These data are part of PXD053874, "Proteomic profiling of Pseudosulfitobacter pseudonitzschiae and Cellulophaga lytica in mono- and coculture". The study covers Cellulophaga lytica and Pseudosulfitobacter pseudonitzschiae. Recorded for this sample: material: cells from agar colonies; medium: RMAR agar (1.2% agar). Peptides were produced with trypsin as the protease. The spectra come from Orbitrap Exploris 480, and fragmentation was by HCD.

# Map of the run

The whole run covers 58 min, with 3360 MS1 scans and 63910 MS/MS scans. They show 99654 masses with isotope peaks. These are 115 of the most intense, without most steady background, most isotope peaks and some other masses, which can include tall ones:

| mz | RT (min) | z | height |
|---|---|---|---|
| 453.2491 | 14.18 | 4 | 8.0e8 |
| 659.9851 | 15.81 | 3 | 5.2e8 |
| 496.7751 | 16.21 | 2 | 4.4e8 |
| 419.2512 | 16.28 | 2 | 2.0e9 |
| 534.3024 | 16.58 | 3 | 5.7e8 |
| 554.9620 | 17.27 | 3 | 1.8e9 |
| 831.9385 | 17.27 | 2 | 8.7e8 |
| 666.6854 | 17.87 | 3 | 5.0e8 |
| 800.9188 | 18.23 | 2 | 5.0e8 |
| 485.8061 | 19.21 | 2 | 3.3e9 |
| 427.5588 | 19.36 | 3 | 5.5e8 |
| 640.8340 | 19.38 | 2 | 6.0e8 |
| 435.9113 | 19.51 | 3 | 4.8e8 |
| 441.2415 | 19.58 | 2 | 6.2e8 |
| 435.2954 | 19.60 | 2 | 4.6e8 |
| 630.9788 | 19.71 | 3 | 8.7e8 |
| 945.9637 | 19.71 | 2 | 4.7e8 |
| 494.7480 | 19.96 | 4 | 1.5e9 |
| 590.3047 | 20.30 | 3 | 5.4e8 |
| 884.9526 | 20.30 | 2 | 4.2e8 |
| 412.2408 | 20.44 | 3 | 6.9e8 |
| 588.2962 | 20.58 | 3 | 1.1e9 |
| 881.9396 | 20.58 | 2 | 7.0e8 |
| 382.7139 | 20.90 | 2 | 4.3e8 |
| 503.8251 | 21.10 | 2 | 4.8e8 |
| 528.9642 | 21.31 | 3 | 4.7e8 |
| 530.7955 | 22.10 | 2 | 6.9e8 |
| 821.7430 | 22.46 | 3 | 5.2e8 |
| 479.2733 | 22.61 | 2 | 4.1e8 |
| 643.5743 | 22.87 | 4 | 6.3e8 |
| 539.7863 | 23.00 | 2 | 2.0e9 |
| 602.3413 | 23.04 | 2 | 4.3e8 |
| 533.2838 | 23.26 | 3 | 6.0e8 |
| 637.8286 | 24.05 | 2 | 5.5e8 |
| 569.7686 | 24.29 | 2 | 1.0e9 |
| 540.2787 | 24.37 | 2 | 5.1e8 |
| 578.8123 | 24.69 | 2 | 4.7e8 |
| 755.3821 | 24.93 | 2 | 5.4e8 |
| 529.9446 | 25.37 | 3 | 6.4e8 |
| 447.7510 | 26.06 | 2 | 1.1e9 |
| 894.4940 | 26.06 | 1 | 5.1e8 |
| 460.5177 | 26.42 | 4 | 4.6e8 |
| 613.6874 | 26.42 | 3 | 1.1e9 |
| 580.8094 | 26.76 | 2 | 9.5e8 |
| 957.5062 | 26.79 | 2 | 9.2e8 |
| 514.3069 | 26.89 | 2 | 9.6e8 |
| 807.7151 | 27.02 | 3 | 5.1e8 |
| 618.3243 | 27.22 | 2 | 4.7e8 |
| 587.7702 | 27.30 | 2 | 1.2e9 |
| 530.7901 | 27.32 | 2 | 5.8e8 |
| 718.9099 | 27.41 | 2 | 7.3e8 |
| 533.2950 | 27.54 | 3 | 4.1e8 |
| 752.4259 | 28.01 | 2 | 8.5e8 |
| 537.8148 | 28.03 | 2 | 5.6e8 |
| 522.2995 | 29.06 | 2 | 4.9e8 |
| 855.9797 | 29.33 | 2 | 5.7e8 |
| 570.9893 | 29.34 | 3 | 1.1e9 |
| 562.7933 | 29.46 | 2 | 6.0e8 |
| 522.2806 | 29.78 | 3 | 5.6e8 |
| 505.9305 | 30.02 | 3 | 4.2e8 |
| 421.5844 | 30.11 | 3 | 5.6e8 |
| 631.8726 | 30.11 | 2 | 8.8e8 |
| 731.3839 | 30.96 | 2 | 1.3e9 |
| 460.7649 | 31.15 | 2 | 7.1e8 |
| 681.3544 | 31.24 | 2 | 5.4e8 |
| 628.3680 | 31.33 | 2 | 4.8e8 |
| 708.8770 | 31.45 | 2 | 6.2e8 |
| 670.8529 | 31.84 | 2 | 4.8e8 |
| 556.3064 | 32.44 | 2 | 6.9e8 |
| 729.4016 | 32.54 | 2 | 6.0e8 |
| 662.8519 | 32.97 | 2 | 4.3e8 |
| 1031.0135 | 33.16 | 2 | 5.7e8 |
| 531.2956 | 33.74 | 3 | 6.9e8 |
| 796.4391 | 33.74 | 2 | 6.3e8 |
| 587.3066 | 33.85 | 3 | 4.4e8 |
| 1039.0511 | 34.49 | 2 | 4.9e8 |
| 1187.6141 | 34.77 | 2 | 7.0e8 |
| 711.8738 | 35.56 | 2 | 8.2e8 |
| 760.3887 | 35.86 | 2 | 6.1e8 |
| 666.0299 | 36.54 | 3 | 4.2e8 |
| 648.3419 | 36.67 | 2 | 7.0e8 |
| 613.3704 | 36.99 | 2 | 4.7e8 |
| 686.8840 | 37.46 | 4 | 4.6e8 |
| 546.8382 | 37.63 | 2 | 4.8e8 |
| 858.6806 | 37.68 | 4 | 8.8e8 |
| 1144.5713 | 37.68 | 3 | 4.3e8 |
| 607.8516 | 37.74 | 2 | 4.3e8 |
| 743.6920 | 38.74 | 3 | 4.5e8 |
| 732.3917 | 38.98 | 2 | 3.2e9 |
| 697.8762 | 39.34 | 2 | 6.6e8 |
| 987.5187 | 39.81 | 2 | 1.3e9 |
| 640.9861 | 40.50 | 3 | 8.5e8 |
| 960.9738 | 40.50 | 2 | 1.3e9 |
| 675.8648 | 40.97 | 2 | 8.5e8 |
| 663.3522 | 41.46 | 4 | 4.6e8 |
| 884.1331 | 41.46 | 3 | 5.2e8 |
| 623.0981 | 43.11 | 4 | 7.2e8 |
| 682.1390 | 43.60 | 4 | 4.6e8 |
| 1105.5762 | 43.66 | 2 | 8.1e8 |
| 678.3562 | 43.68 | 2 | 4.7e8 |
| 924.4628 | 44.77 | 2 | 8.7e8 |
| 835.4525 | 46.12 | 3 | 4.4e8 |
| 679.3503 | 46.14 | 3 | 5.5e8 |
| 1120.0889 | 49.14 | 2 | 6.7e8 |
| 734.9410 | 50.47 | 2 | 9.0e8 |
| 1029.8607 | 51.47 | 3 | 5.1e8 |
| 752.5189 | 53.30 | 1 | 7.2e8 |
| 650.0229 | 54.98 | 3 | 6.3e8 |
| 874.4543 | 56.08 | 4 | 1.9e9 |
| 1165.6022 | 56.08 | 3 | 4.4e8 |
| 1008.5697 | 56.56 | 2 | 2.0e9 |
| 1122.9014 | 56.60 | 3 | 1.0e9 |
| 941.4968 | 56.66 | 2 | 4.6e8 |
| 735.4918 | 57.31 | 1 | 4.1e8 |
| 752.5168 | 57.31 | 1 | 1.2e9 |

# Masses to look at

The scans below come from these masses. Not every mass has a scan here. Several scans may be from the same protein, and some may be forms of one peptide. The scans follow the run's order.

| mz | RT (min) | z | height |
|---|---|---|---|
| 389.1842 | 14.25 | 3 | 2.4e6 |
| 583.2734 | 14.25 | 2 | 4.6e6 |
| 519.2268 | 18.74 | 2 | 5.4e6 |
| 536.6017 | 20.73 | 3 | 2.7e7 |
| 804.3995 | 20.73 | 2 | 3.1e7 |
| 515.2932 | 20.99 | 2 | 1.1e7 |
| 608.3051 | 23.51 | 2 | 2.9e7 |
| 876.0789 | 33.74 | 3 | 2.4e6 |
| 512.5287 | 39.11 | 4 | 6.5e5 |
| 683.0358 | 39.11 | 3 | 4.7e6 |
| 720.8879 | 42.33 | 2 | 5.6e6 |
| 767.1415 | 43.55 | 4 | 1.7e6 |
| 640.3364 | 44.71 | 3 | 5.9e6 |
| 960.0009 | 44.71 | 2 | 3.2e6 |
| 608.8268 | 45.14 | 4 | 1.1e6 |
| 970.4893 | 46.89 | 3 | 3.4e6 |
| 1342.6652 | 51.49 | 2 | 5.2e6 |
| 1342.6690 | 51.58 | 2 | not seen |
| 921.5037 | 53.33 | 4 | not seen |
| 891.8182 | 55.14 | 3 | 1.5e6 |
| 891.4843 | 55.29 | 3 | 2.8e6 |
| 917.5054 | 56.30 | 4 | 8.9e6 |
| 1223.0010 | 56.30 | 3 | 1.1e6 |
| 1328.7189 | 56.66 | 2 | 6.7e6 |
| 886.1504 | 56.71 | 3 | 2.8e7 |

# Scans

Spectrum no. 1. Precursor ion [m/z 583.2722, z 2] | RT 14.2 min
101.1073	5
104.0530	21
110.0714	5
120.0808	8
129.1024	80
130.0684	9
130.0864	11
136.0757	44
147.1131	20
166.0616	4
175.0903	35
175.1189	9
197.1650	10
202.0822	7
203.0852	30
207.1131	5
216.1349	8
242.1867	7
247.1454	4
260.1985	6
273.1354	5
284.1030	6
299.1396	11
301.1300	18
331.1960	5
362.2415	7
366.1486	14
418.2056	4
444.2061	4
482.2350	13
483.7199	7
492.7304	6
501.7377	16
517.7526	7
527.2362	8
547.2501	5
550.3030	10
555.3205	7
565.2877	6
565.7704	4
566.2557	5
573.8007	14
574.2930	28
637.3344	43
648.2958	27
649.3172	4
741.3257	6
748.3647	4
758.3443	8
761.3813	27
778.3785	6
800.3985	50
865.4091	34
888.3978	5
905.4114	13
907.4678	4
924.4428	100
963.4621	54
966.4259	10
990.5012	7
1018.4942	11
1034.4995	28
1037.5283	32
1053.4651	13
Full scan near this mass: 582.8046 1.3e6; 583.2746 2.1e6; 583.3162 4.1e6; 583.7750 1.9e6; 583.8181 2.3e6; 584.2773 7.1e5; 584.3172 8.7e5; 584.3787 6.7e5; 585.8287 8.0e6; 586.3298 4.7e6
Marked peaks:
m/z 147.1131: y1+
m/z 362.2415: y3+
m/z 550.3030: y5+
m/z 637.3344: y6+
m/z 800.3985: y7+
m/z 963.4621: y8+
m/z 482.2350: y8++
m/z 1034.4995: y9+
m/z 517.7526: y9++
m/z 203.0852: b2+
m/z 366.1486: b3+
m/z 129.1024: y1-H2O+
m/z 130.0864: y1-NH3+
m/z 175.0903: a2+
m/z 101.1073: imm. K
m/z 104.0530: imm. M
m/z 136.0757: imm. Y
Ranking:
  MAYYSGMSKK, 99%
From: Peptidase S10 serine carboxypeptidase (Celly_3262, F0RF63)
Probable second peptide in the scan: KIYLTENER/2 at m/z 583.32, with y1+ 175.1189, b2+ 242.1867, y3+ 418.2056, y4+ 547.2501, y5+ 648.2958, y6+ 761.3813, y7+ 924.4428, y8+ 1037.5283

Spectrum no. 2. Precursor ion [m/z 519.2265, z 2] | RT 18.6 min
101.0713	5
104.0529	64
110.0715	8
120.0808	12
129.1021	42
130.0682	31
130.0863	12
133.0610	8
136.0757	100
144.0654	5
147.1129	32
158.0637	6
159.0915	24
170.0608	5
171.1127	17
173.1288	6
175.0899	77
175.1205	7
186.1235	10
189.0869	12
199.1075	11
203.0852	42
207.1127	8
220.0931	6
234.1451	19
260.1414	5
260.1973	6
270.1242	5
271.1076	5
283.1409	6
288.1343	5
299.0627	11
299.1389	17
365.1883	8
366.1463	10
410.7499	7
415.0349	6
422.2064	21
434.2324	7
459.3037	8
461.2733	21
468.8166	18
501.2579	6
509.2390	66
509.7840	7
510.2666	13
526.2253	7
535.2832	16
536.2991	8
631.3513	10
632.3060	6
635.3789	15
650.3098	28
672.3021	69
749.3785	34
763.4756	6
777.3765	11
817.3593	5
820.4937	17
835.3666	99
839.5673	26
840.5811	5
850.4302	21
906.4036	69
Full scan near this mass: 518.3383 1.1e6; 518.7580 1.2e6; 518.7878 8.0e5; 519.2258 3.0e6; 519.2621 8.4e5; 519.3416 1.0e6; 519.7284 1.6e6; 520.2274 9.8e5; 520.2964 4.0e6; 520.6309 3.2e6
Relative to scan 1, the neutral mass is about 128.09 Da lighter. Recurring here: that scan's b2+, b3+ and y1+. Moved by the same mass: that scan's y3+ to 234.1451 (y2+ here), y5+ to 422.2064 (y4+ here), y6+ to 509.2390 (y5+ here), y7+ to 672.3021 (y6+ here), y8+ to 835.3666 (y7+ here).
Marked peaks:
m/z 147.1129: y1+
m/z 234.1451: y2+
m/z 365.1883: y3+
m/z 422.2064: y4+
m/z 509.2390: y5+
m/z 672.3021: y6+
m/z 835.3666: y7+
m/z 906.4036: y8+
m/z 203.0852: b2+
m/z 366.1463: b3+
m/z 129.1021: y1-H2O+
m/z 130.0863: y1-NH3+
m/z 817.3593: y7-H2O+
m/z 175.0899: a2+
m/z 104.0529: imm. M
m/z 136.0757: imm. Y
Ranking:
  MAYYSGMSK, 99%
From: Peptidase S10 serine carboxypeptidase (Celly_3262, F0RF63)
Probable second peptide in the scan: DTGKVEFIK/2 at m/z 518.79, with y2+ 260.1973, y5+ 635.3789, y6+ 763.4756, b7+ 777.3765, y7+ 820.4937

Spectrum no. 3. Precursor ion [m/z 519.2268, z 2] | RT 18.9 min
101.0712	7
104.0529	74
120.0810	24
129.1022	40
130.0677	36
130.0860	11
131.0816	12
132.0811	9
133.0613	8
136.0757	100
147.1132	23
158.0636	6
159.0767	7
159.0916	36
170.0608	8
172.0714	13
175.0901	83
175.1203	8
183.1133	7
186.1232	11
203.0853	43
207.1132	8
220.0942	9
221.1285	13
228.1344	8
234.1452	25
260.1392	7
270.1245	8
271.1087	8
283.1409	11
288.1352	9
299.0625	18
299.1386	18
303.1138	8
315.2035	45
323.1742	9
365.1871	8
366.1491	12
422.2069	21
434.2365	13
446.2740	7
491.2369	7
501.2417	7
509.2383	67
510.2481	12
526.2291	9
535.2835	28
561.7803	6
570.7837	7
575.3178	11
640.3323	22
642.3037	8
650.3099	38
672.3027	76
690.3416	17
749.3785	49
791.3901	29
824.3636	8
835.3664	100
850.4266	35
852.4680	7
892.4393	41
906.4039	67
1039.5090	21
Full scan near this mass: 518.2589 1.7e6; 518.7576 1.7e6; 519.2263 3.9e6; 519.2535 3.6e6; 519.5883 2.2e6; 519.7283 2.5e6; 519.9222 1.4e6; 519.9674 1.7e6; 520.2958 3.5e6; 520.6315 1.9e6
The same precursor as scan 2 and at about the same time. The peaks in common include that scan's y1+, y2+, y3+, y4+, y5+, y6+, y7+ and y8+.
Marked peaks:
m/z 147.1132: y1+
m/z 234.1452: y2+
m/z 365.1871: y3+
m/z 422.2069: y4+
m/z 509.2383: y5+
m/z 672.3027: y6+
m/z 835.3664: y7+
m/z 906.4039: y8+
m/z 203.0853: b2+
m/z 366.1491: b3+
m/z 129.1022: y1-H2O+
m/z 130.0860: y1-NH3+
m/z 175.0901: a2+
m/z 104.0529: imm. M
m/z 136.0757: imm. Y
Ranking:
  MAYYSGMSK, 99%
From: Peptidase S10 serine carboxypeptidase (Celly_3262, F0RF63)
Probable second peptide in the scan: INGMTFTTDENGKK/3 at m/z 519.25, with b2+ 228.1344, y4+ 446.2740, y5+ 575.3178, y6+ 690.3416, y7+ 791.3901, y8+ 892.4393, y9+ 1039.5090

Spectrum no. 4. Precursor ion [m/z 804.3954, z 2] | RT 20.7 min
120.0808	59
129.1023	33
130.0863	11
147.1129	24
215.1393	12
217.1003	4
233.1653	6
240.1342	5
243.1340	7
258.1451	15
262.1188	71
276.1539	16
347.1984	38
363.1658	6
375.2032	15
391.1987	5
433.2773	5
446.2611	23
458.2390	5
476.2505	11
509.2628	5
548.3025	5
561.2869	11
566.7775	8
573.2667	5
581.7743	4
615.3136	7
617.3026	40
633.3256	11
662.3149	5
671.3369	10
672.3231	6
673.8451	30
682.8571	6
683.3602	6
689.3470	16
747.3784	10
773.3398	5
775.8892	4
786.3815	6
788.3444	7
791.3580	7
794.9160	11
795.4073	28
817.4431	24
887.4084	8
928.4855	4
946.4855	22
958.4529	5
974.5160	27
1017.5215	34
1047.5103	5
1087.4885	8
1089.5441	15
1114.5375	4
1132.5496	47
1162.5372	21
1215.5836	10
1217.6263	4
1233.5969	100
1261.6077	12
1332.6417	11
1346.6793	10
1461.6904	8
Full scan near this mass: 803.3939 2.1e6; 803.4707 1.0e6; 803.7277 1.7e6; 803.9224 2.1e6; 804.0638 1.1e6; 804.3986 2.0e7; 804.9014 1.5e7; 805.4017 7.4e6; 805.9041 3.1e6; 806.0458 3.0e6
Marked peaks:
m/z 147.1129: y1+
m/z 276.1539: y2+
m/z 446.2611: y4+
m/z 561.2869: y5+
m/z 689.3470: y6+
m/z 817.4431: y7+
m/z 946.4855: y8+
m/z 1017.5215: y9+
m/z 509.2628: y9++
m/z 1132.5496: y10+
m/z 566.7775: y10++
m/z 1233.5969: y11+
m/z 617.3026: y11++
m/z 1346.6793: y12+
m/z 673.8451: y12++
m/z 747.3784: y13++
m/z 775.8892: y14++
m/z 262.1188: b3+
m/z 375.2032: b4+
m/z 476.2505: b5+
m/z 662.3149: b7+
m/z 791.3580: b8+
m/z 1047.5103: b10+
m/z 1162.5372: b11+
m/z 581.7743: b11++
m/z 1261.6077: b12+
m/z 1332.6417: b13+
m/z 1461.6904: b14+
m/z 129.1023: y1-H2O+
m/z 130.0863: y1-NH3+
m/z 258.1451: y2-H2O+
m/z 671.3369: y6-H2O+
m/z 672.3231: y6-NH3+
m/z 1114.5375: y10-H2O+
m/z 1215.5836: y11-H2O+
m/z 458.2390: b5-H2O+
m/z 573.2667: b6-H2O+
m/z 773.3398: b8-H2O+
m/z 215.1393: internal IT
m/z 120.0808: imm. F
Ranking:
  GGFITDAEKQDVAEK, 90%
From: Peptidase S10 serine carboxypeptidase (Celly_3262, F0RF63)
Probable second peptide in the scan: EIFKDPITDDGTKK/2 at m/z 803.92, with b2+ 243.1340, y4+ 433.2773, y5+ 548.3025, b5+ 633.3256, y9+ 974.5160, y10+ 1089.5441

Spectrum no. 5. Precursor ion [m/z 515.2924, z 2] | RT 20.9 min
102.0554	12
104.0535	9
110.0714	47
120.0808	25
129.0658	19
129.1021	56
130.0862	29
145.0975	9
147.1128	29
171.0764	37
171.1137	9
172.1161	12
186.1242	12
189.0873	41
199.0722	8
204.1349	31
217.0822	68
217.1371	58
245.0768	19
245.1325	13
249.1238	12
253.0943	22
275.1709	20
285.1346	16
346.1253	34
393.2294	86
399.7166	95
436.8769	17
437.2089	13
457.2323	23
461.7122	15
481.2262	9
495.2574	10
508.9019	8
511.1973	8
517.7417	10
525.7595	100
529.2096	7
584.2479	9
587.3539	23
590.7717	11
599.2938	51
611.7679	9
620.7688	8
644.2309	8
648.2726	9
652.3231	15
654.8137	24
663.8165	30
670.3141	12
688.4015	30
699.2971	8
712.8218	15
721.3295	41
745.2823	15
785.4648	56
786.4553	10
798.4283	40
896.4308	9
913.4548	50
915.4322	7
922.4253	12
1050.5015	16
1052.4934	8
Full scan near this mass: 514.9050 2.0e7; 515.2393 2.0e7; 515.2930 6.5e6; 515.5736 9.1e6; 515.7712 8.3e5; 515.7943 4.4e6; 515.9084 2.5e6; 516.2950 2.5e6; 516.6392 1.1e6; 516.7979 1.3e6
Marked peaks:
m/z 147.1128: y1+
m/z 275.1709: y2+
m/z 587.3539: y5+
m/z 688.4015: y6+
m/z 785.4648: y7+
m/z 393.2294: y7++
m/z 245.1325: b2+
m/z 129.1021: y1-H2O+
m/z 130.0862: y1-NH3+
m/z 217.1371: a2+
m/z 104.0535: imm. M
Ranking:
  MLPTALQQK, 99%
From: Peptidase S10 serine carboxypeptidase (Celly_3262, F0RF63)
Probable second peptide in the scan: TDEFHDFRGYAGK/3 at m/z 514.90, with y2+ 204.1349, b2+ 217.0822, b3+ 346.1253, y5+ 495.2574, b6+ 745.2823, y7+ 798.4283, y8+ 913.4548

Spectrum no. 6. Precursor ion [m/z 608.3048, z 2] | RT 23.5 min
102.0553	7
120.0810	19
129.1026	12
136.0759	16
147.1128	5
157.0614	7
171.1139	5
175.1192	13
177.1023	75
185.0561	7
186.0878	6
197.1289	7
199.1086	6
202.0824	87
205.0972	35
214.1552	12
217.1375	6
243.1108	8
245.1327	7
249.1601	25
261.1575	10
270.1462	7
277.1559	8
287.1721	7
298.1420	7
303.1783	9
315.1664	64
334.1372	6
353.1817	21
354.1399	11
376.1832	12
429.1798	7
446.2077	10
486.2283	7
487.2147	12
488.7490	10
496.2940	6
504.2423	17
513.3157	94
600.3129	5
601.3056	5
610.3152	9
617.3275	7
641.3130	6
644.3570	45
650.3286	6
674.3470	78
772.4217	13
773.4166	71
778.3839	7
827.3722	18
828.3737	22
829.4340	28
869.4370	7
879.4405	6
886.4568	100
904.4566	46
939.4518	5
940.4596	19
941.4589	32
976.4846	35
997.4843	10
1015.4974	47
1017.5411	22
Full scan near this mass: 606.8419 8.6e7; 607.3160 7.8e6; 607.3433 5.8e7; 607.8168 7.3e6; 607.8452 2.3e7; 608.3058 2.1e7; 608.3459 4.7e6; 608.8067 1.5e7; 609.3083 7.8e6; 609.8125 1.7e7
Marked peaks:
m/z 175.1192: y1+
m/z 939.4518: y9+
m/z 277.1559: b2+
m/z 940.4596: b9+
m/z 249.1601: a2+
m/z 102.0553: imm. E
m/z 136.0759: imm. Y
Ranking:
  YIIGESYGGTR, 90%
From: Peptidase S10 serine carboxypeptidase (Celly_3262, F0RF63)

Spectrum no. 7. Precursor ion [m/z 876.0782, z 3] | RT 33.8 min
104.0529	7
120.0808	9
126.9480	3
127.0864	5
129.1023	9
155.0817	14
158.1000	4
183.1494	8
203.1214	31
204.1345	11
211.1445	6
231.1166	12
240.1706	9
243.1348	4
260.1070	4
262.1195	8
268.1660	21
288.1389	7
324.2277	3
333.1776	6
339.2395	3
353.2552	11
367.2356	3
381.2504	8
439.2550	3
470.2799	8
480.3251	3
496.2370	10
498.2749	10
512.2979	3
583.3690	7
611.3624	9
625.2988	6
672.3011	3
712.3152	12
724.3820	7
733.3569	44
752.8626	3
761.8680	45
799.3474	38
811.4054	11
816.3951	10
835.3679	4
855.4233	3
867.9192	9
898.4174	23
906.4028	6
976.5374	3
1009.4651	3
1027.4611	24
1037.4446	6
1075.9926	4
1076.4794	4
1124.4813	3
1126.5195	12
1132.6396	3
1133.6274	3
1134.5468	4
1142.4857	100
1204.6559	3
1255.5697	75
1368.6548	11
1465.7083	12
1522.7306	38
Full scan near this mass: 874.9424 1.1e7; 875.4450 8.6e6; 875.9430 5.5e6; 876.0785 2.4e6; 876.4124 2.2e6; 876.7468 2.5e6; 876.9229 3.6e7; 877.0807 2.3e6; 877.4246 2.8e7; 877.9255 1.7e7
Relative to scan 4, the neutral mass is about 1018.44 Da heavier. Shared peaks include scan 4's b3+. Moved by the same mass, divided by the ion's charge: that scan's y10++ to 1075.9926 (y19++ here), y11++ to 1126.5195 (y20++ here).
Marked peaks:
m/z 672.3011: y6+
m/z 835.3679: y7+
m/z 906.4028: y8+
m/z 1037.4446: y9+
m/z 1075.9926: y19++
m/z 1126.5195: y20++
m/z 262.1195: b3+
m/z 129.1023: y1-H2O+
m/z 1009.4651: y18-H2O++
m/z 104.0529: imm. M
m/z 120.0808: imm. F
Ranking:
  GGFITDAEKQDVAEKMAYYSGMSK, 90%
From: Peptidase S10 serine carboxypeptidase (Celly_3262, F0RF63)
Probable second peptide in the scan: MVGPIIDEVSSEYEGK/2 at m/z 876.92, with y2+ 204.1345, b2+ 231.1166, b3+ 288.1389, y3+ 333.1776, b5+ 498.2749, b6+ 611.3624, y6+ 712.3152, y7+ 799.3474, y8+ 898.4174, y9+ 1027.4611, y10+ 1142.4857, y11+ 1255.5697, y12+ 1368.6548, y13+ 1465.7083, y14+ 1522.7306

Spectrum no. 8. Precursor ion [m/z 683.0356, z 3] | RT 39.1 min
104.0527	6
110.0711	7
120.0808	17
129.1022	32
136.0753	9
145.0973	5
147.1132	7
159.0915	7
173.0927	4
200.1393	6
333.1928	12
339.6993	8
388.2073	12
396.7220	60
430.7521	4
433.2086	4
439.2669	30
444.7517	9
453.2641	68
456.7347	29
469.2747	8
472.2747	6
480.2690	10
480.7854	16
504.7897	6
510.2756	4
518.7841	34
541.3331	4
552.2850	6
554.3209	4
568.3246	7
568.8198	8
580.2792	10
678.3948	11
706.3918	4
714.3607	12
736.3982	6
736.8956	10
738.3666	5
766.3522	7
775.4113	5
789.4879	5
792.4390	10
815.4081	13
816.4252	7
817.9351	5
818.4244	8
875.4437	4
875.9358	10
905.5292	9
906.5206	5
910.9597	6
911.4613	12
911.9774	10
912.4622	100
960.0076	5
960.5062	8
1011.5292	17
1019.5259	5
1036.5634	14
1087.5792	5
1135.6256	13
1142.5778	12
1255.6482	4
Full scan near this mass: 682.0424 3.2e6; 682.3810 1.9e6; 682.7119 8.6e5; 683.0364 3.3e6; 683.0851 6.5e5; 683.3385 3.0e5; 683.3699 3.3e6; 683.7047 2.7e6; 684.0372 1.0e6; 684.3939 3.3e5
Marked peaks:
m/z 147.1132: y1+
m/z 333.1928: y2+
m/z 714.3607: y5+
m/z 815.4081: y6+
m/z 912.4622: y7+
m/z 456.7347: y7++
m/z 1011.5292: y8+
m/z 1142.5778: y9+
m/z 1255.6482: y10+
m/z 960.0076: y16++
m/z 200.1393: b2+
m/z 541.3331: b5+
m/z 678.3948: b6+
m/z 339.6993: b6++
m/z 792.4390: b7+
m/z 396.7220: b7++
m/z 905.5292: b8+
m/z 453.2641: b8++
m/z 1036.5634: b9+
m/z 518.7841: b9++
m/z 1135.6256: b10+
m/z 568.3246: b10++
m/z 129.1022: y1-H2O+
m/z 775.4113: b7-NH3+
m/z 388.2073: b7-NH3++
m/z 444.7517: b8-NH3++
m/z 1019.5259: b9-NH3+
m/z 510.2756: b9-NH3++
m/z 433.2086: internal PTSF
m/z 580.2792: internal PTSFF
m/z 766.3522: internal PTSFFW
m/z 104.0527: imm. M
m/z 110.0711: imm. H
m/z 120.0808: imm. F
m/z 159.0915: imm. W
m/z 960.5062: y16++ isotope
Ranking:
  KAILDHNLMVPTSFFWK, 99%
From: Peptidase S10 serine carboxypeptidase (Celly_3262, F0RF63)

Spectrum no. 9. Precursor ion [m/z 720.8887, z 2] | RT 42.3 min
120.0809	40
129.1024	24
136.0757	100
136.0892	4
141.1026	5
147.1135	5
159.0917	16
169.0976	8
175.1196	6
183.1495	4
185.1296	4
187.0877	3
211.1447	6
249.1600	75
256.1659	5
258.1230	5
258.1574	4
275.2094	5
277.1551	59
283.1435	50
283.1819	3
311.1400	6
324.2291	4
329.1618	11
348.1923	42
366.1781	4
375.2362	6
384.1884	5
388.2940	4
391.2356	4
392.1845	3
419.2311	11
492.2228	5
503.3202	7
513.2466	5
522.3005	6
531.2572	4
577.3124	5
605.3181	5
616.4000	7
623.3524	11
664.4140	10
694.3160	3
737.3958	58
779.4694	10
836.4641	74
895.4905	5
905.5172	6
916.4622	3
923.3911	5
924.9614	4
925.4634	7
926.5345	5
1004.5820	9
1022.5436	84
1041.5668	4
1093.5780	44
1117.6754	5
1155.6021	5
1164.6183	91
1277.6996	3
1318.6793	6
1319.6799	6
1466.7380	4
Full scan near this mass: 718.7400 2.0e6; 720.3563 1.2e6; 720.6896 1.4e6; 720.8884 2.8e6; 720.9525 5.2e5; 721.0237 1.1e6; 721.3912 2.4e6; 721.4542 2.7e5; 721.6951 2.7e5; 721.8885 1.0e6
Marked peaks:
m/z 175.1196: y1+
m/z 375.2362: y3+
m/z 522.3005: y4+
m/z 623.3524: y5+
m/z 737.3958: y6+
m/z 836.4641: y7+
m/z 1022.5436: y8+
m/z 1093.5780: y9+
m/z 1164.6183: y10+
m/z 1277.6996: y11+
m/z 277.1551: b2+
m/z 348.1923: b3+
m/z 419.2311: b4+
m/z 258.1574: y2-H2O+
m/z 249.1600: a2+
m/z 391.2356: a4+
m/z 185.1296: internal LA
m/z 256.1659: internal LAA
m/z 258.1230: internal AW
m/z 329.1618: internal AAW
m/z 120.0809: imm. F
m/z 136.0757: imm. Y
m/z 159.0917: imm. W
Ranking:
  YLAAWVNTFVTR, 99%
From: Peptidase S10 serine carboxypeptidase (Celly_3262, F0RF63)

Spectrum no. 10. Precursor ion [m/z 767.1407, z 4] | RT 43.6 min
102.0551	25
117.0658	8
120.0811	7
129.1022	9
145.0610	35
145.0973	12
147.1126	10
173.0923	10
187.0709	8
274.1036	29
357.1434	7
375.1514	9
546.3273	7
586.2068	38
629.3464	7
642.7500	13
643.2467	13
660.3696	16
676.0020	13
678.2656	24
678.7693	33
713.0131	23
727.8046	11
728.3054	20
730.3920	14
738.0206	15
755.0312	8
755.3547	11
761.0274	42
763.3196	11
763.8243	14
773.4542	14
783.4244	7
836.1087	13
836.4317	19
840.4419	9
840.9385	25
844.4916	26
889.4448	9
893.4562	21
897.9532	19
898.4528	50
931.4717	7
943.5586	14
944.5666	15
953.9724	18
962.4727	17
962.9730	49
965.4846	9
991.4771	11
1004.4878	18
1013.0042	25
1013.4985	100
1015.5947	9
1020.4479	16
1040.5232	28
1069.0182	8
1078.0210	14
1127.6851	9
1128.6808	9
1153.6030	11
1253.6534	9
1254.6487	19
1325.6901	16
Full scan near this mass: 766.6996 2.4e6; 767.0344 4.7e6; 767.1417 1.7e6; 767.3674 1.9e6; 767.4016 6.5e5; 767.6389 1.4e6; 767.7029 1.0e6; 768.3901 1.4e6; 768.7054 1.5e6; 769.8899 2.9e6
Marked peaks:
m/z 629.3464: y4+
m/z 730.3920: y5+
m/z 893.4562: y6+
m/z 1040.5232: y7+
m/z 1153.6030: y8+
m/z 1254.6487: y9+
m/z 1325.6901: y10+
m/z 1253.6534: y20++
m/z 836.1087: y20+++
m/z 931.4717: y23+++
m/z 173.0923: b2+
m/z 1013.4985: b19++
m/z 897.9532: b17-NH3++
m/z 145.0973: a2+
m/z 120.0811: imm. F
Ranking:
  ATTGTQPVWDKQDNVVATLFYTYYKR, 90%
From: Peptidase S10 serine carboxypeptidase (Celly_3262, F0RF63)

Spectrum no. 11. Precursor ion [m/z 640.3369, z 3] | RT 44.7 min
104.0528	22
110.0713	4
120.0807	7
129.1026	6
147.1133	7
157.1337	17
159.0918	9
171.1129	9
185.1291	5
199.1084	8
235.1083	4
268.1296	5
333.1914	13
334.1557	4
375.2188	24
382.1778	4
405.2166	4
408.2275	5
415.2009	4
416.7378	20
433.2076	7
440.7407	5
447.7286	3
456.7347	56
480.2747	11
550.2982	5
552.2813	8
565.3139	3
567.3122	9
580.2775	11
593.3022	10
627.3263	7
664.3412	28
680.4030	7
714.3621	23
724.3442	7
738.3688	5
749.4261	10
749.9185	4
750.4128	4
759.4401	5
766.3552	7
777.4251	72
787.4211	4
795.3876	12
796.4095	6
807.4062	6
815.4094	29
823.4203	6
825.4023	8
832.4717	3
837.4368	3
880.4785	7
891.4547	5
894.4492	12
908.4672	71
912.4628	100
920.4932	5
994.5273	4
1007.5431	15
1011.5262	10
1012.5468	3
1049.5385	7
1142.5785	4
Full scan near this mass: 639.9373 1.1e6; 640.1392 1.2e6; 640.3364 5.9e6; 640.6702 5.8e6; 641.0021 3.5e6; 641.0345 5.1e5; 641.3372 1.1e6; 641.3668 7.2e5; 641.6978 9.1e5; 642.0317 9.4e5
Relative to scan 8, this peptide measures about 128.10 Da lighter. The peaks in common include scan 8's y1+, y2+, y5+, y6+, y7+, y7++, y8+ and y9+. Moved by the same mass: that scan's b6+ to 550.2982 (b5+ here), b7+ to 664.3412 (b6+ here), b8+ to 777.4251 (b7+ here), b9+ to 908.4672 (b8+ here), b10+ to 1007.5431 (b9+ here).
Marked peaks:
m/z 147.1133: y1+
m/z 333.1914: y2+
m/z 627.3263: y4+
m/z 714.3621: y5+
m/z 815.4094: y6+
m/z 912.4628: y7+
m/z 456.7347: y7++
m/z 1011.5262: y8+
m/z 1142.5785: y9+
m/z 185.1291: b2+
m/z 550.2982: b5+
m/z 664.3412: b6+
m/z 777.4251: b7+
m/z 908.4672: b8+
m/z 1007.5431: b9+
m/z 129.1026: y1-H2O+
m/z 894.4492: y7-H2O+
m/z 447.7286: y7-H2O++
m/z 157.1337: a2+
m/z 749.4261: a7+
m/z 171.1129: internal PT-CO
m/z 199.1084: internal PT
m/z 235.1083: internal SF
m/z 334.1557: internal FW
m/z 382.1778: internal SFF
m/z 433.2076: internal PTSF
m/z 580.2775: internal PTSFF
m/z 766.3552: internal PTSFFW
m/z 104.0528: imm. M
m/z 110.0713: imm. H
m/z 120.0807: imm. F
m/z 159.0918: imm. W
Ranking:
  AILDHNLMVPTSFFWK, 99%
From: Peptidase S10 serine carboxypeptidase (Celly_3262, F0RF63)

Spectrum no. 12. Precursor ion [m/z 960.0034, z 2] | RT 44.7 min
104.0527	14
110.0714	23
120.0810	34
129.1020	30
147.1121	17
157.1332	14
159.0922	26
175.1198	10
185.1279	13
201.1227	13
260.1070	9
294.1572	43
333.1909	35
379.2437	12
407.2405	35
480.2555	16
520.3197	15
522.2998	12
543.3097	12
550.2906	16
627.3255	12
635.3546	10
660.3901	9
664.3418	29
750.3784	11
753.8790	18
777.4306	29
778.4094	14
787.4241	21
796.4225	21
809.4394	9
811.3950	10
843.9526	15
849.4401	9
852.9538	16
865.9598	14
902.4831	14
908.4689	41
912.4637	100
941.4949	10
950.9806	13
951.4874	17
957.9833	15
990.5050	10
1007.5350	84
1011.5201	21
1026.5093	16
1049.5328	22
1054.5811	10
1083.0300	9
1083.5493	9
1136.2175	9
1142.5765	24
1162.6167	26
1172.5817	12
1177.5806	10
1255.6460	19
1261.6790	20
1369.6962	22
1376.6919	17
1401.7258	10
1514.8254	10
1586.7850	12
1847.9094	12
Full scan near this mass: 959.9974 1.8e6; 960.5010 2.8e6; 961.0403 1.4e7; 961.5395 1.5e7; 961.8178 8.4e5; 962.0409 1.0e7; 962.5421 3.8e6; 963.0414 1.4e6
Same neutral mass as scan 11, in a different charge state and at about the same time. Recurring here: scan 11's b8+, b9+, y1+, y2+, y4+, y7+, y8+ and y9+.
Marked peaks:
m/z 147.1121: y1+
m/z 333.1909: y2+
m/z 480.2555: y3+
m/z 627.3255: y4+
m/z 912.4637: y7+
m/z 1011.5201: y8+
m/z 1142.5765: y9+
m/z 1255.6460: y10+
m/z 1369.6962: y11+
m/z 753.8790: y12++
m/z 811.3950: y13++
m/z 185.1279: b2+
m/z 550.2906: b5+
m/z 664.3418: b6+
m/z 777.4306: b7+
m/z 908.4689: b8+
m/z 1007.5350: b9+
m/z 1586.7850: b14+
m/z 129.1020: y1-H2O+
m/z 990.5050: b9-NH3+
m/z 157.1332: a2+
m/z 522.2998: a5+
m/z 950.9806: precursor-H2O++
m/z 951.4874: precursor-NH3++
m/z 104.0527: imm. M
m/z 110.0714: imm. H
m/z 120.0810: imm. F
m/z 159.0922: imm. W
Ranking:
  AILDHNLMVPTSFFWK, 99%
From: Peptidase S10 serine carboxypeptidase (Celly_3262, F0RF63)

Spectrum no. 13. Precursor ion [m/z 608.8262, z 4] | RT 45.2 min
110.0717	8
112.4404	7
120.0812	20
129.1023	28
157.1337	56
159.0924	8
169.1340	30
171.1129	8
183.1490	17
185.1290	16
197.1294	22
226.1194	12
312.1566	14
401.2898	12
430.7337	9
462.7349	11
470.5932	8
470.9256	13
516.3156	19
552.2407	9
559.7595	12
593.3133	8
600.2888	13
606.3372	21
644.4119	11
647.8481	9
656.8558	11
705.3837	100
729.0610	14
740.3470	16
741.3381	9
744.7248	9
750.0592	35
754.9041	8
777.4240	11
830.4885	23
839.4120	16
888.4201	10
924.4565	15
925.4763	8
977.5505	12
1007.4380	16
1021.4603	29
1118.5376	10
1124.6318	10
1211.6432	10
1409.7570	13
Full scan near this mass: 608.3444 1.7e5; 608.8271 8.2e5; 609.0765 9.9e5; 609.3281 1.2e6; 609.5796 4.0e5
Marked peaks:
m/z 401.2898: y3+
m/z 516.3156: y4+
m/z 644.4119: y5+
m/z 830.4885: y6+
m/z 977.5505: y7+
m/z 1124.6318: y8+
m/z 1211.6432: y9+
m/z 606.3372: y9++
m/z 656.8558: y10++
m/z 1409.7570: y11+
m/z 705.3837: y11++
m/z 470.5932: y11+++
m/z 754.9041: y12++
m/z 750.0592: y18+++
m/z 185.1290: b2+
m/z 777.4240: b7+
m/z 924.4565: b8+
m/z 462.7349: b8++
m/z 647.8481: y10-H2O++
m/z 157.1337: a2+
m/z 169.1340: internal VP-CO
m/z 197.1294: internal VP
m/z 110.0717: imm. H
m/z 120.0812: imm. F
m/z 159.0924: imm. W
m/z 470.9256: y11+++ isotope
Ranking:
  AILDHNLM[+15.9949]VPTSFFWKDLLR, 99%
From: Peptidase S10 serine carboxypeptidase (Celly_3262, F0RF63)

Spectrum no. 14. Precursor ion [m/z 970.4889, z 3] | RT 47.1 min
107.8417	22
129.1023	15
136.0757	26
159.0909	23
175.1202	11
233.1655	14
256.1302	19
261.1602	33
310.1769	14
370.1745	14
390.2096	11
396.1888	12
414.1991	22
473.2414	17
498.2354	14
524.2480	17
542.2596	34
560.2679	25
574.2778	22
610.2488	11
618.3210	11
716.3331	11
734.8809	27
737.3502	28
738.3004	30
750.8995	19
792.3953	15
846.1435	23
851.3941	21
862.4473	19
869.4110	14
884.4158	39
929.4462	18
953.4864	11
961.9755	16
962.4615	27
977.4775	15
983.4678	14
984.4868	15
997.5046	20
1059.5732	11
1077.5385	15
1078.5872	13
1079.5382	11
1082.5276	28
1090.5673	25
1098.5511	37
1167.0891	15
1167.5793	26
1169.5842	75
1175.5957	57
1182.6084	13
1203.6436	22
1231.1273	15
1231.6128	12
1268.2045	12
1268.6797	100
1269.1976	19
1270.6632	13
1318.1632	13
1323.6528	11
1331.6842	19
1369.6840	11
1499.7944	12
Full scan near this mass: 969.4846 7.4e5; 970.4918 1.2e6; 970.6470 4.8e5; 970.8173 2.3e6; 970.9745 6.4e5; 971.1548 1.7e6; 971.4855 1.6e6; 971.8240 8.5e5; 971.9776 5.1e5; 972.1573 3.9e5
Relative to scan 10, this peptide measures about 156.09 Da lighter. Moved by the same mass: scan 10's y6+ to 737.3502 (y5+ here), y7+ to 884.4158 (y6+ here), y8+ to 997.5046 (y7+ here), y9+ to 1098.5511 (y8+ here), y10+ to 1169.5842 (y9+ here).
Marked peaks:
m/z 310.1769: y2+
m/z 473.2414: y3+
m/z 574.2778: y4+
m/z 737.3502: y5+
m/z 884.4158: y6+
m/z 997.5046: y7+
m/z 1098.5511: y8+
m/z 1169.5842: y9+
m/z 1268.6797: y10+
m/z 984.4868: y16++
m/z 1077.5385: y17++
m/z 1175.5957: y19++
m/z 560.2679: b6+
m/z 129.1023: y1-H2O+
m/z 1167.0891: y19-NH3++
m/z 1231.1273: y20-NH3++
m/z 256.1302: b3-H2O+
m/z 414.1991: b5-H2O+
m/z 542.2596: b6-H2O+
m/z 1167.5793: b11-H2O+
m/z 233.1655: internal LF-CO
m/z 261.1602: internal LF
m/z 498.2354: internal PVWD
m/z 136.0757: imm. Y
m/z 159.0909: imm. W
Ranking:
  ATTGTQPVWDKQDNVVATLFYTYYK, 99%
From: Peptidase S10 serine carboxypeptidase (Celly_3262, F0RF63)

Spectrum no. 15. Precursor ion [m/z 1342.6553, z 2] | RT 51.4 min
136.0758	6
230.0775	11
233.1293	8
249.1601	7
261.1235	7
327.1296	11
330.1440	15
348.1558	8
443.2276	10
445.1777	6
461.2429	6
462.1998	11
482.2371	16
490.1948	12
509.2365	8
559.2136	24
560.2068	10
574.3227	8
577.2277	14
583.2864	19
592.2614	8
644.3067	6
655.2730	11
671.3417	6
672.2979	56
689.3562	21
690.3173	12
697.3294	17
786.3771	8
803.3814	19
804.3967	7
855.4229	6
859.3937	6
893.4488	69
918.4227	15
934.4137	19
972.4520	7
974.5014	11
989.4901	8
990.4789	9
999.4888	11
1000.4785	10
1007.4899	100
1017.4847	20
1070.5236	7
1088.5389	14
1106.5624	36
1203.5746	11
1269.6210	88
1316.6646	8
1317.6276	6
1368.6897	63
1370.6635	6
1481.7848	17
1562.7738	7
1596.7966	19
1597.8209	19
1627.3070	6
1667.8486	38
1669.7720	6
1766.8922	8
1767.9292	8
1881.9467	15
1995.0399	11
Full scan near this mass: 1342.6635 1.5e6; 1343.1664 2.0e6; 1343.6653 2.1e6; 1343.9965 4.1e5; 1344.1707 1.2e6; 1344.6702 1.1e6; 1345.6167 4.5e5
Marked peaks:
m/z 482.2371: y4+
m/z 583.2864: y5+
m/z 697.3294: y6+
m/z 893.4488: y8+
m/z 1007.4899: y9+
m/z 1106.5624: y10+
m/z 1269.6210: y11+
m/z 1368.6897: y12+
m/z 1481.7848: y13+
m/z 1596.7966: y14+
m/z 1667.8486: y15+
m/z 1766.8922: y16+
m/z 1881.9467: y17+
m/z 1995.0399: y18+
m/z 230.0775: b2+
m/z 327.1296: b3+
m/z 490.1948: b4+
m/z 577.2277: b5+
m/z 690.3173: b6+
m/z 803.3814: b7+
m/z 918.4227: b8+
m/z 1017.4847: b9+
m/z 1088.5389: b10+
m/z 1203.5746: b11+
m/z 989.4901: y9-H2O+
m/z 990.4789: y9-NH3+
m/z 559.2136: b5-H2O+
m/z 560.2068: b5-NH3+
m/z 672.2979: b6-H2O+
m/z 786.3771: b7-NH3+
m/z 999.4888: b9-H2O+
m/z 1000.4785: b9-NH3+
m/z 1070.5236: b10-H2O+
m/z 462.1998: a4+
m/z 233.1293: internal PY-CO
m/z 261.1235: internal PY
m/z 330.1440: internal PYS-H2O
m/z 348.1558: internal PYS
m/z 461.2429: internal PYSI
m/z 574.3227: internal PYSIL
m/z 689.3562: internal PYSILD
m/z 136.0758: imm. Y
Ranking:
  DNPYSILDVADIVYVNPVNTGYSR, 90%
From: Peptidase S10 serine carboxypeptidase (Celly_3262, F0RF63)

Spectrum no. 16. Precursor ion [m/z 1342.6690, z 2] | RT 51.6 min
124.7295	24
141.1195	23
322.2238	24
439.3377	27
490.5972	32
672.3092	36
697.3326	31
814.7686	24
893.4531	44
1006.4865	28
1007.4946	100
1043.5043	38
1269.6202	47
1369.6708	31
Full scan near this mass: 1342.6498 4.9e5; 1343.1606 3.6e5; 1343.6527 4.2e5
The same precursor as scan 15 and at about the same time. Recurring here: scan 15's y6+, y8+, y9+ and y11+.
Marked peaks:
m/z 697.3326: y6+
m/z 893.4531: y8+
m/z 1007.4946: y9+
m/z 1269.6202: y11+
m/z 672.3092: b6-H2O+
Ranking:
  DNPYSILDVADIVYVNPVNTGYSR, 60%
From: Peptidase S10 serine carboxypeptidase (Celly_3262, F0RF63), if the peptide is right

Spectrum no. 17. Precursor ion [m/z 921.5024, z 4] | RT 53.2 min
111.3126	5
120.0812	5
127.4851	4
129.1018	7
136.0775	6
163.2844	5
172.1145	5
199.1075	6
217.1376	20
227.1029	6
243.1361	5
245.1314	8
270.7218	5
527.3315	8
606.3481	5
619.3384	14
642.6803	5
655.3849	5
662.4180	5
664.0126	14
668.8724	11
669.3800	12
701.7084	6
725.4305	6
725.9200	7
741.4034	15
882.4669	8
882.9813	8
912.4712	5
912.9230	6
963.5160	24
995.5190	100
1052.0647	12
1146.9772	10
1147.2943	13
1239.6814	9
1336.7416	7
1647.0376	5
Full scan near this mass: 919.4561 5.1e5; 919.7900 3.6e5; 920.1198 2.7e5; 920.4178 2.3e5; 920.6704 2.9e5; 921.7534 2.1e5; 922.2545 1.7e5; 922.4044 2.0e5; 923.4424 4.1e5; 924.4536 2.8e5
Marked peaks:
m/z 527.3315: y5+
m/z 882.4669: y15++
m/z 995.5190: y17++
m/z 664.0126: y17+++
m/z 1052.0647: y18++
m/z 701.7084: y18+++
m/z 1146.9772: y30+++
m/z 245.1314: b2+
m/z 1239.6814: b11+
m/z 741.4034: b13++
m/z 963.5160: y17-CH4SO++
m/z 217.1376: a2+
m/z 199.1075: internal PT
m/z 227.1029: internal PE
m/z 243.1361: internal LE
m/z 136.0775: imm. Y
Ranking:
  MLPTALQQKDLLEVLPEVEQYTIDKLM[+15.9949]PAIAR, 60%
From: Peptidase S10 serine carboxypeptidase (Celly_3262, F0RF63), if the peptide is right

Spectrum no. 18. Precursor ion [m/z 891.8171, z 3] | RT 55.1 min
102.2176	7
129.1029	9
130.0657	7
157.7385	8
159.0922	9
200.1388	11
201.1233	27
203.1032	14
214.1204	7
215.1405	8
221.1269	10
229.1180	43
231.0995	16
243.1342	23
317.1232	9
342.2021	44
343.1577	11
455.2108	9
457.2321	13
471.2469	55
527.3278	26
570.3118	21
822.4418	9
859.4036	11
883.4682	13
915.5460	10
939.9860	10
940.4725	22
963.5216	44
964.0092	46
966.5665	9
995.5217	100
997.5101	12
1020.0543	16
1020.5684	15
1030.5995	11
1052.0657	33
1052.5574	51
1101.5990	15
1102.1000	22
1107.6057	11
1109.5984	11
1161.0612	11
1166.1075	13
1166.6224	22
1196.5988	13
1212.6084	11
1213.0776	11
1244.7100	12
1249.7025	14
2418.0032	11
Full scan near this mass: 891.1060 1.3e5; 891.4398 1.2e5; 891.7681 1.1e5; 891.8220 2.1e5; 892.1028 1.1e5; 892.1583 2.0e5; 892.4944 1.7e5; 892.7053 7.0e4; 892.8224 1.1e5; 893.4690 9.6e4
Marked peaks:
m/z 527.3278: y5+
m/z 915.5460: y8+
m/z 1244.7100: y11+
m/z 995.5217: y17++
m/z 1052.0657: y18++
m/z 1101.5990: y19++
m/z 1166.1075: y20++
m/z 229.1180: b2+
m/z 342.2021: b3+
m/z 471.2469: b4+
m/z 570.3118: b5+
m/z 963.5216: y17-CH4SO++
m/z 201.1233: a2+
m/z 215.1405: internal TI
m/z 243.1342: internal LE
m/z 455.2108: internal PEVE
m/z 1102.1000: y19++ isotope
Ranking:
  DLLEVLPEVEQYTIDKLM[+15.9949]PAIAR isolated at M+1, 90%
From: Peptidase S10 serine carboxypeptidase (Celly_3262, F0RF63)

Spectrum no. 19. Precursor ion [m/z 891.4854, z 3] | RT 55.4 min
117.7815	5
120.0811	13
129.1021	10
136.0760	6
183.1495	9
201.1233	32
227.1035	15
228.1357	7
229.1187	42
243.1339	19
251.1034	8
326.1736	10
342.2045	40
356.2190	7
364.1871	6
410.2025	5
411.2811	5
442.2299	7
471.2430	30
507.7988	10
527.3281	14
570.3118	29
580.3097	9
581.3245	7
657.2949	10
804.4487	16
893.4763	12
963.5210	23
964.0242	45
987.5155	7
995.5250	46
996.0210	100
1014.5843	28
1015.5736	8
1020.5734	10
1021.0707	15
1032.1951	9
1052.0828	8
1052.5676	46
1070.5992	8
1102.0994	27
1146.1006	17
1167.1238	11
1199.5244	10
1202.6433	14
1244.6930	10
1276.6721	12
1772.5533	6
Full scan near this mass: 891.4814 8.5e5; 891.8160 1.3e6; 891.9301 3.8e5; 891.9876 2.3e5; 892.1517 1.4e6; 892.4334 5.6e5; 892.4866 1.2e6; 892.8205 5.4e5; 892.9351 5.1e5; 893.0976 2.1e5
Marked peaks:
m/z 527.3281: y5+
m/z 1244.6930: y11+
m/z 995.5250: y17++
m/z 229.1187: b2+
m/z 342.2045: b3+
m/z 471.2430: b4+
m/z 570.3118: b5+
m/z 963.5210: y17-CH4SO++
m/z 201.1233: a2+
m/z 356.2190: internal LLE
m/z 136.0760: imm. Y
m/z 964.0242: y17-CH4SO++ isotope
m/z 996.0210: y17++ isotope
Ranking:
  DLLEVLPEVEQYTIDKLM[+15.9949]PAIAR, 90%
From: Peptidase S10 serine carboxypeptidase (Celly_3262, F0RF63)

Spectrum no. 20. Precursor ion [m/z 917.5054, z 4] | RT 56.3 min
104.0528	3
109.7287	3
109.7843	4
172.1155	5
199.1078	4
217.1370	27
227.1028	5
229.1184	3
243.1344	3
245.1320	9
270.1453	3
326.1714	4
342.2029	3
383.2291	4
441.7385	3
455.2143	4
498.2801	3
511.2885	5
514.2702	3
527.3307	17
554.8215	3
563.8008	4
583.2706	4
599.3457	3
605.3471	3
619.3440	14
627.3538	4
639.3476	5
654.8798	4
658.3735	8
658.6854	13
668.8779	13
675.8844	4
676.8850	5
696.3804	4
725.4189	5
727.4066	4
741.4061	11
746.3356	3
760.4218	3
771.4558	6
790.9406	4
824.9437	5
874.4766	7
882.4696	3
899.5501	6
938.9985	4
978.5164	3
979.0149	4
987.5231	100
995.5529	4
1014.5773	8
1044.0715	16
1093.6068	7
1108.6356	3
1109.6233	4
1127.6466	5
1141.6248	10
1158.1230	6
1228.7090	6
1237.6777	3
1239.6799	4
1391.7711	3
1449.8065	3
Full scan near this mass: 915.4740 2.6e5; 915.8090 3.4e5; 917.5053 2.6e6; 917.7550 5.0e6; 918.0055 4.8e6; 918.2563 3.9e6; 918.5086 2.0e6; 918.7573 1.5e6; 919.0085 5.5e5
Marked peaks:
m/z 527.3307: y5+
m/z 658.3735: y6+
m/z 771.4558: y7+
m/z 899.5501: y8+
m/z 1014.5773: y9+
m/z 1228.7090: y11+
m/z 1391.7711: y12+
m/z 760.4218: y13++
m/z 824.9437: y14++
m/z 874.4766: y15++
m/z 938.9985: y16++
m/z 987.5231: y17++
m/z 658.6854: y17+++
m/z 1044.0715: y18++
m/z 1093.6068: y19++
m/z 1158.1230: y20++
m/z 1141.6248: y30+++
m/z 245.1320: b2+
m/z 514.2702: b5+
m/z 627.3538: b6+
m/z 563.8008: b10++
m/z 1239.6799: b11+
m/z 676.8850: b12++
m/z 741.4061: b13++
m/z 790.9406: b14++
m/z 978.5164: y17-H2O++
m/z 979.0149: y17-NH3++
m/z 217.1370: a2+
m/z 199.1078: internal PT
m/z 227.1028: internal PE
m/z 229.1184: internal DL
m/z 243.1344: internal LE
m/z 270.1453: internal PTA
m/z 326.1714: internal PEV
m/z 342.2029: internal DLL
m/z 383.2291: internal LPTA
m/z 455.2143: internal PEVE
m/z 511.2885: internal PTALQ
m/z 583.2706: internal PEVEQ
m/z 639.3476: internal PTALQQ
m/z 746.3356: internal PEVEQY
m/z 104.0528: imm. M
Ranking:
  MLPTALQQKDLLEVLPEVEQYTIDKLMPAIAR, 99%
From: Peptidase S10 serine carboxypeptidase (Celly_3262, F0RF63)

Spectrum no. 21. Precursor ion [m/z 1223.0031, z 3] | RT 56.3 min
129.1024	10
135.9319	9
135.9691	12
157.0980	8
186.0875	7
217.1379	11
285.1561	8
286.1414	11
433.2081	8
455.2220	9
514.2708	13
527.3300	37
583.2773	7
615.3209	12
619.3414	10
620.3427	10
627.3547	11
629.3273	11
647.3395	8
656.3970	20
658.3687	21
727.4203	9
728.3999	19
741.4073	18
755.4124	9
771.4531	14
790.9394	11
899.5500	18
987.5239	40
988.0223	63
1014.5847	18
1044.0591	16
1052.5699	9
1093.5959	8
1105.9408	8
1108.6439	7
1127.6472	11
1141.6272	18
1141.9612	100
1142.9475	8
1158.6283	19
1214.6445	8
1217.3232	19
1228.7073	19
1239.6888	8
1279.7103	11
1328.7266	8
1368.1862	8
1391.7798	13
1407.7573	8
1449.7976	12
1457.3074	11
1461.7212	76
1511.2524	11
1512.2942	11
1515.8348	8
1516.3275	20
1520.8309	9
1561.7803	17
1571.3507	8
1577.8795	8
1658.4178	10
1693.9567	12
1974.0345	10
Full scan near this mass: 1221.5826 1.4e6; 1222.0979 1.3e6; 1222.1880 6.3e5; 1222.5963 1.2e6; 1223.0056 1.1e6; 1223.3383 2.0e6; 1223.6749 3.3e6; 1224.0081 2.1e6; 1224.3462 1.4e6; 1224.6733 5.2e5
The same neutral mass as scan 20, in a different charge state and at about the same time. The peaks in common include that scan's y8+, y9+, y11+, y12+, y17++, y18++, y19++ and y30+++.
Marked peaks:
m/z 527.3300: y5+
m/z 658.3687: y6+
m/z 771.4531: y7+
m/z 899.5500: y8+
m/z 1014.5847: y9+
m/z 1127.6472: y10+
m/z 1228.7073: y11+
m/z 1391.7798: y12+
m/z 1974.0345: y17+
m/z 987.5239: y17++
m/z 1044.0591: y18++
m/z 1093.5959: y19++
m/z 1328.7266: y23++
m/z 1520.8309: y26++
m/z 1141.6272: y30+++
m/z 514.2708: b5+
m/z 627.3547: b6+
m/z 755.4124: b7+
m/z 1239.6888: b11+
m/z 620.3427: b11++
m/z 741.4073: b13++
m/z 790.9394: b14++
m/z 1693.9567: b15+
m/z 1512.2942: y26-NH3++
m/z 217.1379: a2+
m/z 727.4203: a7+
m/z 1217.3232: precursor-NH3+++
m/z 988.0223: y17++ isotope
Ranking:
  MLPTALQQKDLLEVLPEVEQYTIDKLMPAIAR, 99%
From: Peptidase S10 serine carboxypeptidase (Celly_3262, F0RF63)

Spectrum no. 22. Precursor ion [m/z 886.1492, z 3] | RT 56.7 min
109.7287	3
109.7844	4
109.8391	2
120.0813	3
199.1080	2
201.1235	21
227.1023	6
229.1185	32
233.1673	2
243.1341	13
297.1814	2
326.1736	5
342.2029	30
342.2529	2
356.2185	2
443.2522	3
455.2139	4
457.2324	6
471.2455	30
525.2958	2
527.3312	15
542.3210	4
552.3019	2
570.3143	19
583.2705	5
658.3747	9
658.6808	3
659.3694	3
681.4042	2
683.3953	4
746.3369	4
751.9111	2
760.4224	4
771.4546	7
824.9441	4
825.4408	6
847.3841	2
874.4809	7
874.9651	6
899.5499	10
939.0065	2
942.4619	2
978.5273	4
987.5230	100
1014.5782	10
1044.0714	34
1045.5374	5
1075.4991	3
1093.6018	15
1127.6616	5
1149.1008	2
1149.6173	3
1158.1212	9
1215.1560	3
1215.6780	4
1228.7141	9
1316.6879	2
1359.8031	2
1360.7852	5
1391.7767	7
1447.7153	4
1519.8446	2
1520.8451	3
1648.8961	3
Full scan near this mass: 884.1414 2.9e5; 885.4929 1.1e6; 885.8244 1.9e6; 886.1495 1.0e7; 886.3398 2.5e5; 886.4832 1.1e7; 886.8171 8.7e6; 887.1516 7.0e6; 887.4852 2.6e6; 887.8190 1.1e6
Compared with scan 19, the neutral mass is about 16.01 Da lighter. Recurring here: that scan's b2+, b3+, b4+, b5+ and y5+. Shifted by that mass, divided by the ion's charge: scan 19's y17++ to 987.5230.
Marked peaks:
m/z 527.3312: y5+
m/z 658.3747: y6+
m/z 771.4546: y7+
m/z 899.5499: y8+
m/z 1014.5782: y9+
m/z 1127.6616: y10+
m/z 1228.7141: y11+
m/z 1391.7767: y12+
m/z 1519.8446: y13+
m/z 760.4224: y13++
m/z 1648.8961: y14+
m/z 824.9441: y14++
m/z 874.4809: y15++
m/z 939.0065: y16++
m/z 987.5230: y17++
m/z 1044.0714: y18++
m/z 1093.6018: y19++
m/z 1158.1212: y20++
m/z 229.1185: b2+
m/z 342.2029: b3+
m/z 471.2455: b4+
m/z 570.3143: b5+
m/z 683.3953: b6+
m/z 1149.6173: b20++
m/z 751.9111: y13-NH3++
m/z 978.5273: y17-H2O++
m/z 552.3019: b5-H2O+
m/z 201.1235: a2+
m/z 443.2522: a4+
m/z 542.3210: a5+
m/z 199.1080: internal PE-CO
m/z 227.1023: internal PE
m/z 243.1341: internal LE
m/z 326.1736: internal PEV
m/z 356.2185: internal LLE
m/z 455.2139: internal PEVE
m/z 583.2705: internal PEVEQ
m/z 746.3369: internal PEVEQY
m/z 825.4408: y14++ isotope
m/z 1520.8451: y13+ isotope
Ranking:
  DLLEVLPEVEQYTIDKLMPAIAR, 99%
From: Peptidase S10 serine carboxypeptidase (Celly_3262, F0RF63)

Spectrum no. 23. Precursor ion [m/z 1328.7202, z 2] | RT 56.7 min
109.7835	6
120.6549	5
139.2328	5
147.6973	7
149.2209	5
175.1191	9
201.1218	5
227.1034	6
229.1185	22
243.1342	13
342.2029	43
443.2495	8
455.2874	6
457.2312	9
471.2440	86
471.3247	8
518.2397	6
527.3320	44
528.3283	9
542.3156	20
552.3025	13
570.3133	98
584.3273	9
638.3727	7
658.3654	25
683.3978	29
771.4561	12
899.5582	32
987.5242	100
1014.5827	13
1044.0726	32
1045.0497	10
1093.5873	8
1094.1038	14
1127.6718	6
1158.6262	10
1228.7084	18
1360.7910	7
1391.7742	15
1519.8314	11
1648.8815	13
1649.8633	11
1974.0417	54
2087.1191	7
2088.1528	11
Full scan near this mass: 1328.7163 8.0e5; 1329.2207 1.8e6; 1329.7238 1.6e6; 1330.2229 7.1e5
The same neutral mass as scan 22, in a different charge state and at about the same time. Recurring here: scan 22's y10+, y11+, y12+, y13+, y14+, y17++, y18++ and y19++.
Marked peaks:
m/z 175.1191: y1+
m/z 527.3320: y5+
m/z 658.3654: y6+
m/z 771.4561: y7+
m/z 899.5582: y8+
m/z 1014.5827: y9+
m/z 1127.6718: y10+
m/z 1228.7084: y11+
m/z 1391.7742: y12+
m/z 1519.8314: y13+
m/z 1648.8815: y14+
m/z 1974.0417: y17+
m/z 987.5242: y17++
m/z 2087.1191: y18+
m/z 1044.0726: y18++
m/z 1093.5873: y19++
m/z 229.1185: b2+
m/z 342.2029: b3+
m/z 471.2440: b4+
m/z 570.3133: b5+
m/z 683.3978: b6+
m/z 552.3025: b5-H2O+
m/z 201.1218: a2+
m/z 443.2495: a4+
m/z 542.3156: a5+
m/z 227.1034: internal PE
m/z 243.1342: internal LE
m/z 455.2874: internal LLEV
Ranking:
  DLLEVLPEVEQYTIDKLMPAIAR, 99%
From: Peptidase S10 serine carboxypeptidase (Celly_3262, F0RF63)

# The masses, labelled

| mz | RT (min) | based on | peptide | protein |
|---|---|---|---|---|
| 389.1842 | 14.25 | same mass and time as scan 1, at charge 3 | MAYYSGMSKK | Peptidase S10 serine carboxypeptidase (F0RF63) |
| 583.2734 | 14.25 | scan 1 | MAYYSGMSKK | Peptidase S10 serine carboxypeptidase (F0RF63) |
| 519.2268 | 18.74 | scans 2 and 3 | MAYYSGMSK | Peptidase S10 serine carboxypeptidase (F0RF63) |
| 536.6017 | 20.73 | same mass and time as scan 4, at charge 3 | GGFITDAEKQDVAEK | Peptidase S10 serine carboxypeptidase (F0RF63) |
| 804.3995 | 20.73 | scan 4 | GGFITDAEKQDVAEK | Peptidase S10 serine carboxypeptidase (F0RF63) |
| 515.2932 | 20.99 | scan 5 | MLPTALQQK | Peptidase S10 serine carboxypeptidase (F0RF63) |
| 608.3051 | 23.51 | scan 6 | YIIGESYGGTR | Peptidase S10 serine carboxypeptidase (F0RF63) |
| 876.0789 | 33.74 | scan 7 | GGFITDAEKQDVAEKMAYYSGMSK | Peptidase S10 serine carboxypeptidase (F0RF63) |
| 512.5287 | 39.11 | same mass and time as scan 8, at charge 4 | KAILDHNLMVPTSFFWK | Peptidase S10 serine carboxypeptidase (F0RF63) |
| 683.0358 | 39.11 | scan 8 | KAILDHNLMVPTSFFWK | Peptidase S10 serine carboxypeptidase (F0RF63) |
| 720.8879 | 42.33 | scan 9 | YLAAWVNTFVTR | Peptidase S10 serine carboxypeptidase (F0RF63) |
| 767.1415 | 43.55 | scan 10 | ATTGTQPVWDKQDNVVATLFYTYYKR | Peptidase S10 serine carboxypeptidase (F0RF63) |
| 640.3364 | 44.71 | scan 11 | AILDHNLMVPTSFFWK | Peptidase S10 serine carboxypeptidase (F0RF63) |
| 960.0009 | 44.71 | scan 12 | AILDHNLMVPTSFFWK | Peptidase S10 serine carboxypeptidase (F0RF63) |
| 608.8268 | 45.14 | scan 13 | AILDHNLM[+15.9949]VPTSFFWKDLLR | Peptidase S10 serine carboxypeptidase (F0RF63) |
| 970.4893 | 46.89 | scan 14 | ATTGTQPVWDKQDNVVATLFYTYYK | Peptidase S10 serine carboxypeptidase (F0RF63) |
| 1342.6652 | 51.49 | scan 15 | DNPYSILDVADIVYVNPVNTGYSR | Peptidase S10 serine carboxypeptidase (F0RF63) |
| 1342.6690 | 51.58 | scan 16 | DNPYSILDVADIVYVNPVNTGYSR (uncertain) | Peptidase S10 serine carboxypeptidase (F0RF63), if the peptide is right |
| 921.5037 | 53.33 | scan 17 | MLPTALQQKDLLEVLPEVEQYTIDKLM[+15.9949]PAIAR (uncertain) | Peptidase S10 serine carboxypeptidase (F0RF63), if the peptide is right |
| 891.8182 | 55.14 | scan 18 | DLLEVLPEVEQYTIDKLM[+15.9949]PAIAR isolated at M+1 | Peptidase S10 serine carboxypeptidase (F0RF63) |
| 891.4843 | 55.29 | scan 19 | DLLEVLPEVEQYTIDKLM[+15.9949]PAIAR | Peptidase S10 serine carboxypeptidase (F0RF63) |
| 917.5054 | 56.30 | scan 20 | MLPTALQQKDLLEVLPEVEQYTIDKLMPAIAR | Peptidase S10 serine carboxypeptidase (F0RF63) |
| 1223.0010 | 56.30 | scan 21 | MLPTALQQKDLLEVLPEVEQYTIDKLMPAIAR | Peptidase S10 serine carboxypeptidase (F0RF63) |
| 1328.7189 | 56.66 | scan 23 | DLLEVLPEVEQYTIDKLMPAIAR | Peptidase S10 serine carboxypeptidase (F0RF63) |
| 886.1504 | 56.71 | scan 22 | DLLEVLPEVEQYTIDKLMPAIAR | Peptidase S10 serine carboxypeptidase (F0RF63) |

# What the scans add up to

- Scans 1, 2, 3, 4, 5, 6, 7, 8, 9, 10, 11, 12, 13, 14, 15, 18, 19, 20, 21, 22 and 23: 15 peptides of Peptidase S10 serine carboxypeptidase (Celly_3262, F0RF63). These scans cover residues 52-77, 129-152, 176-187, 196-206 and 260-336 of its 501 residues. Scans 16 and 17 may belong here too.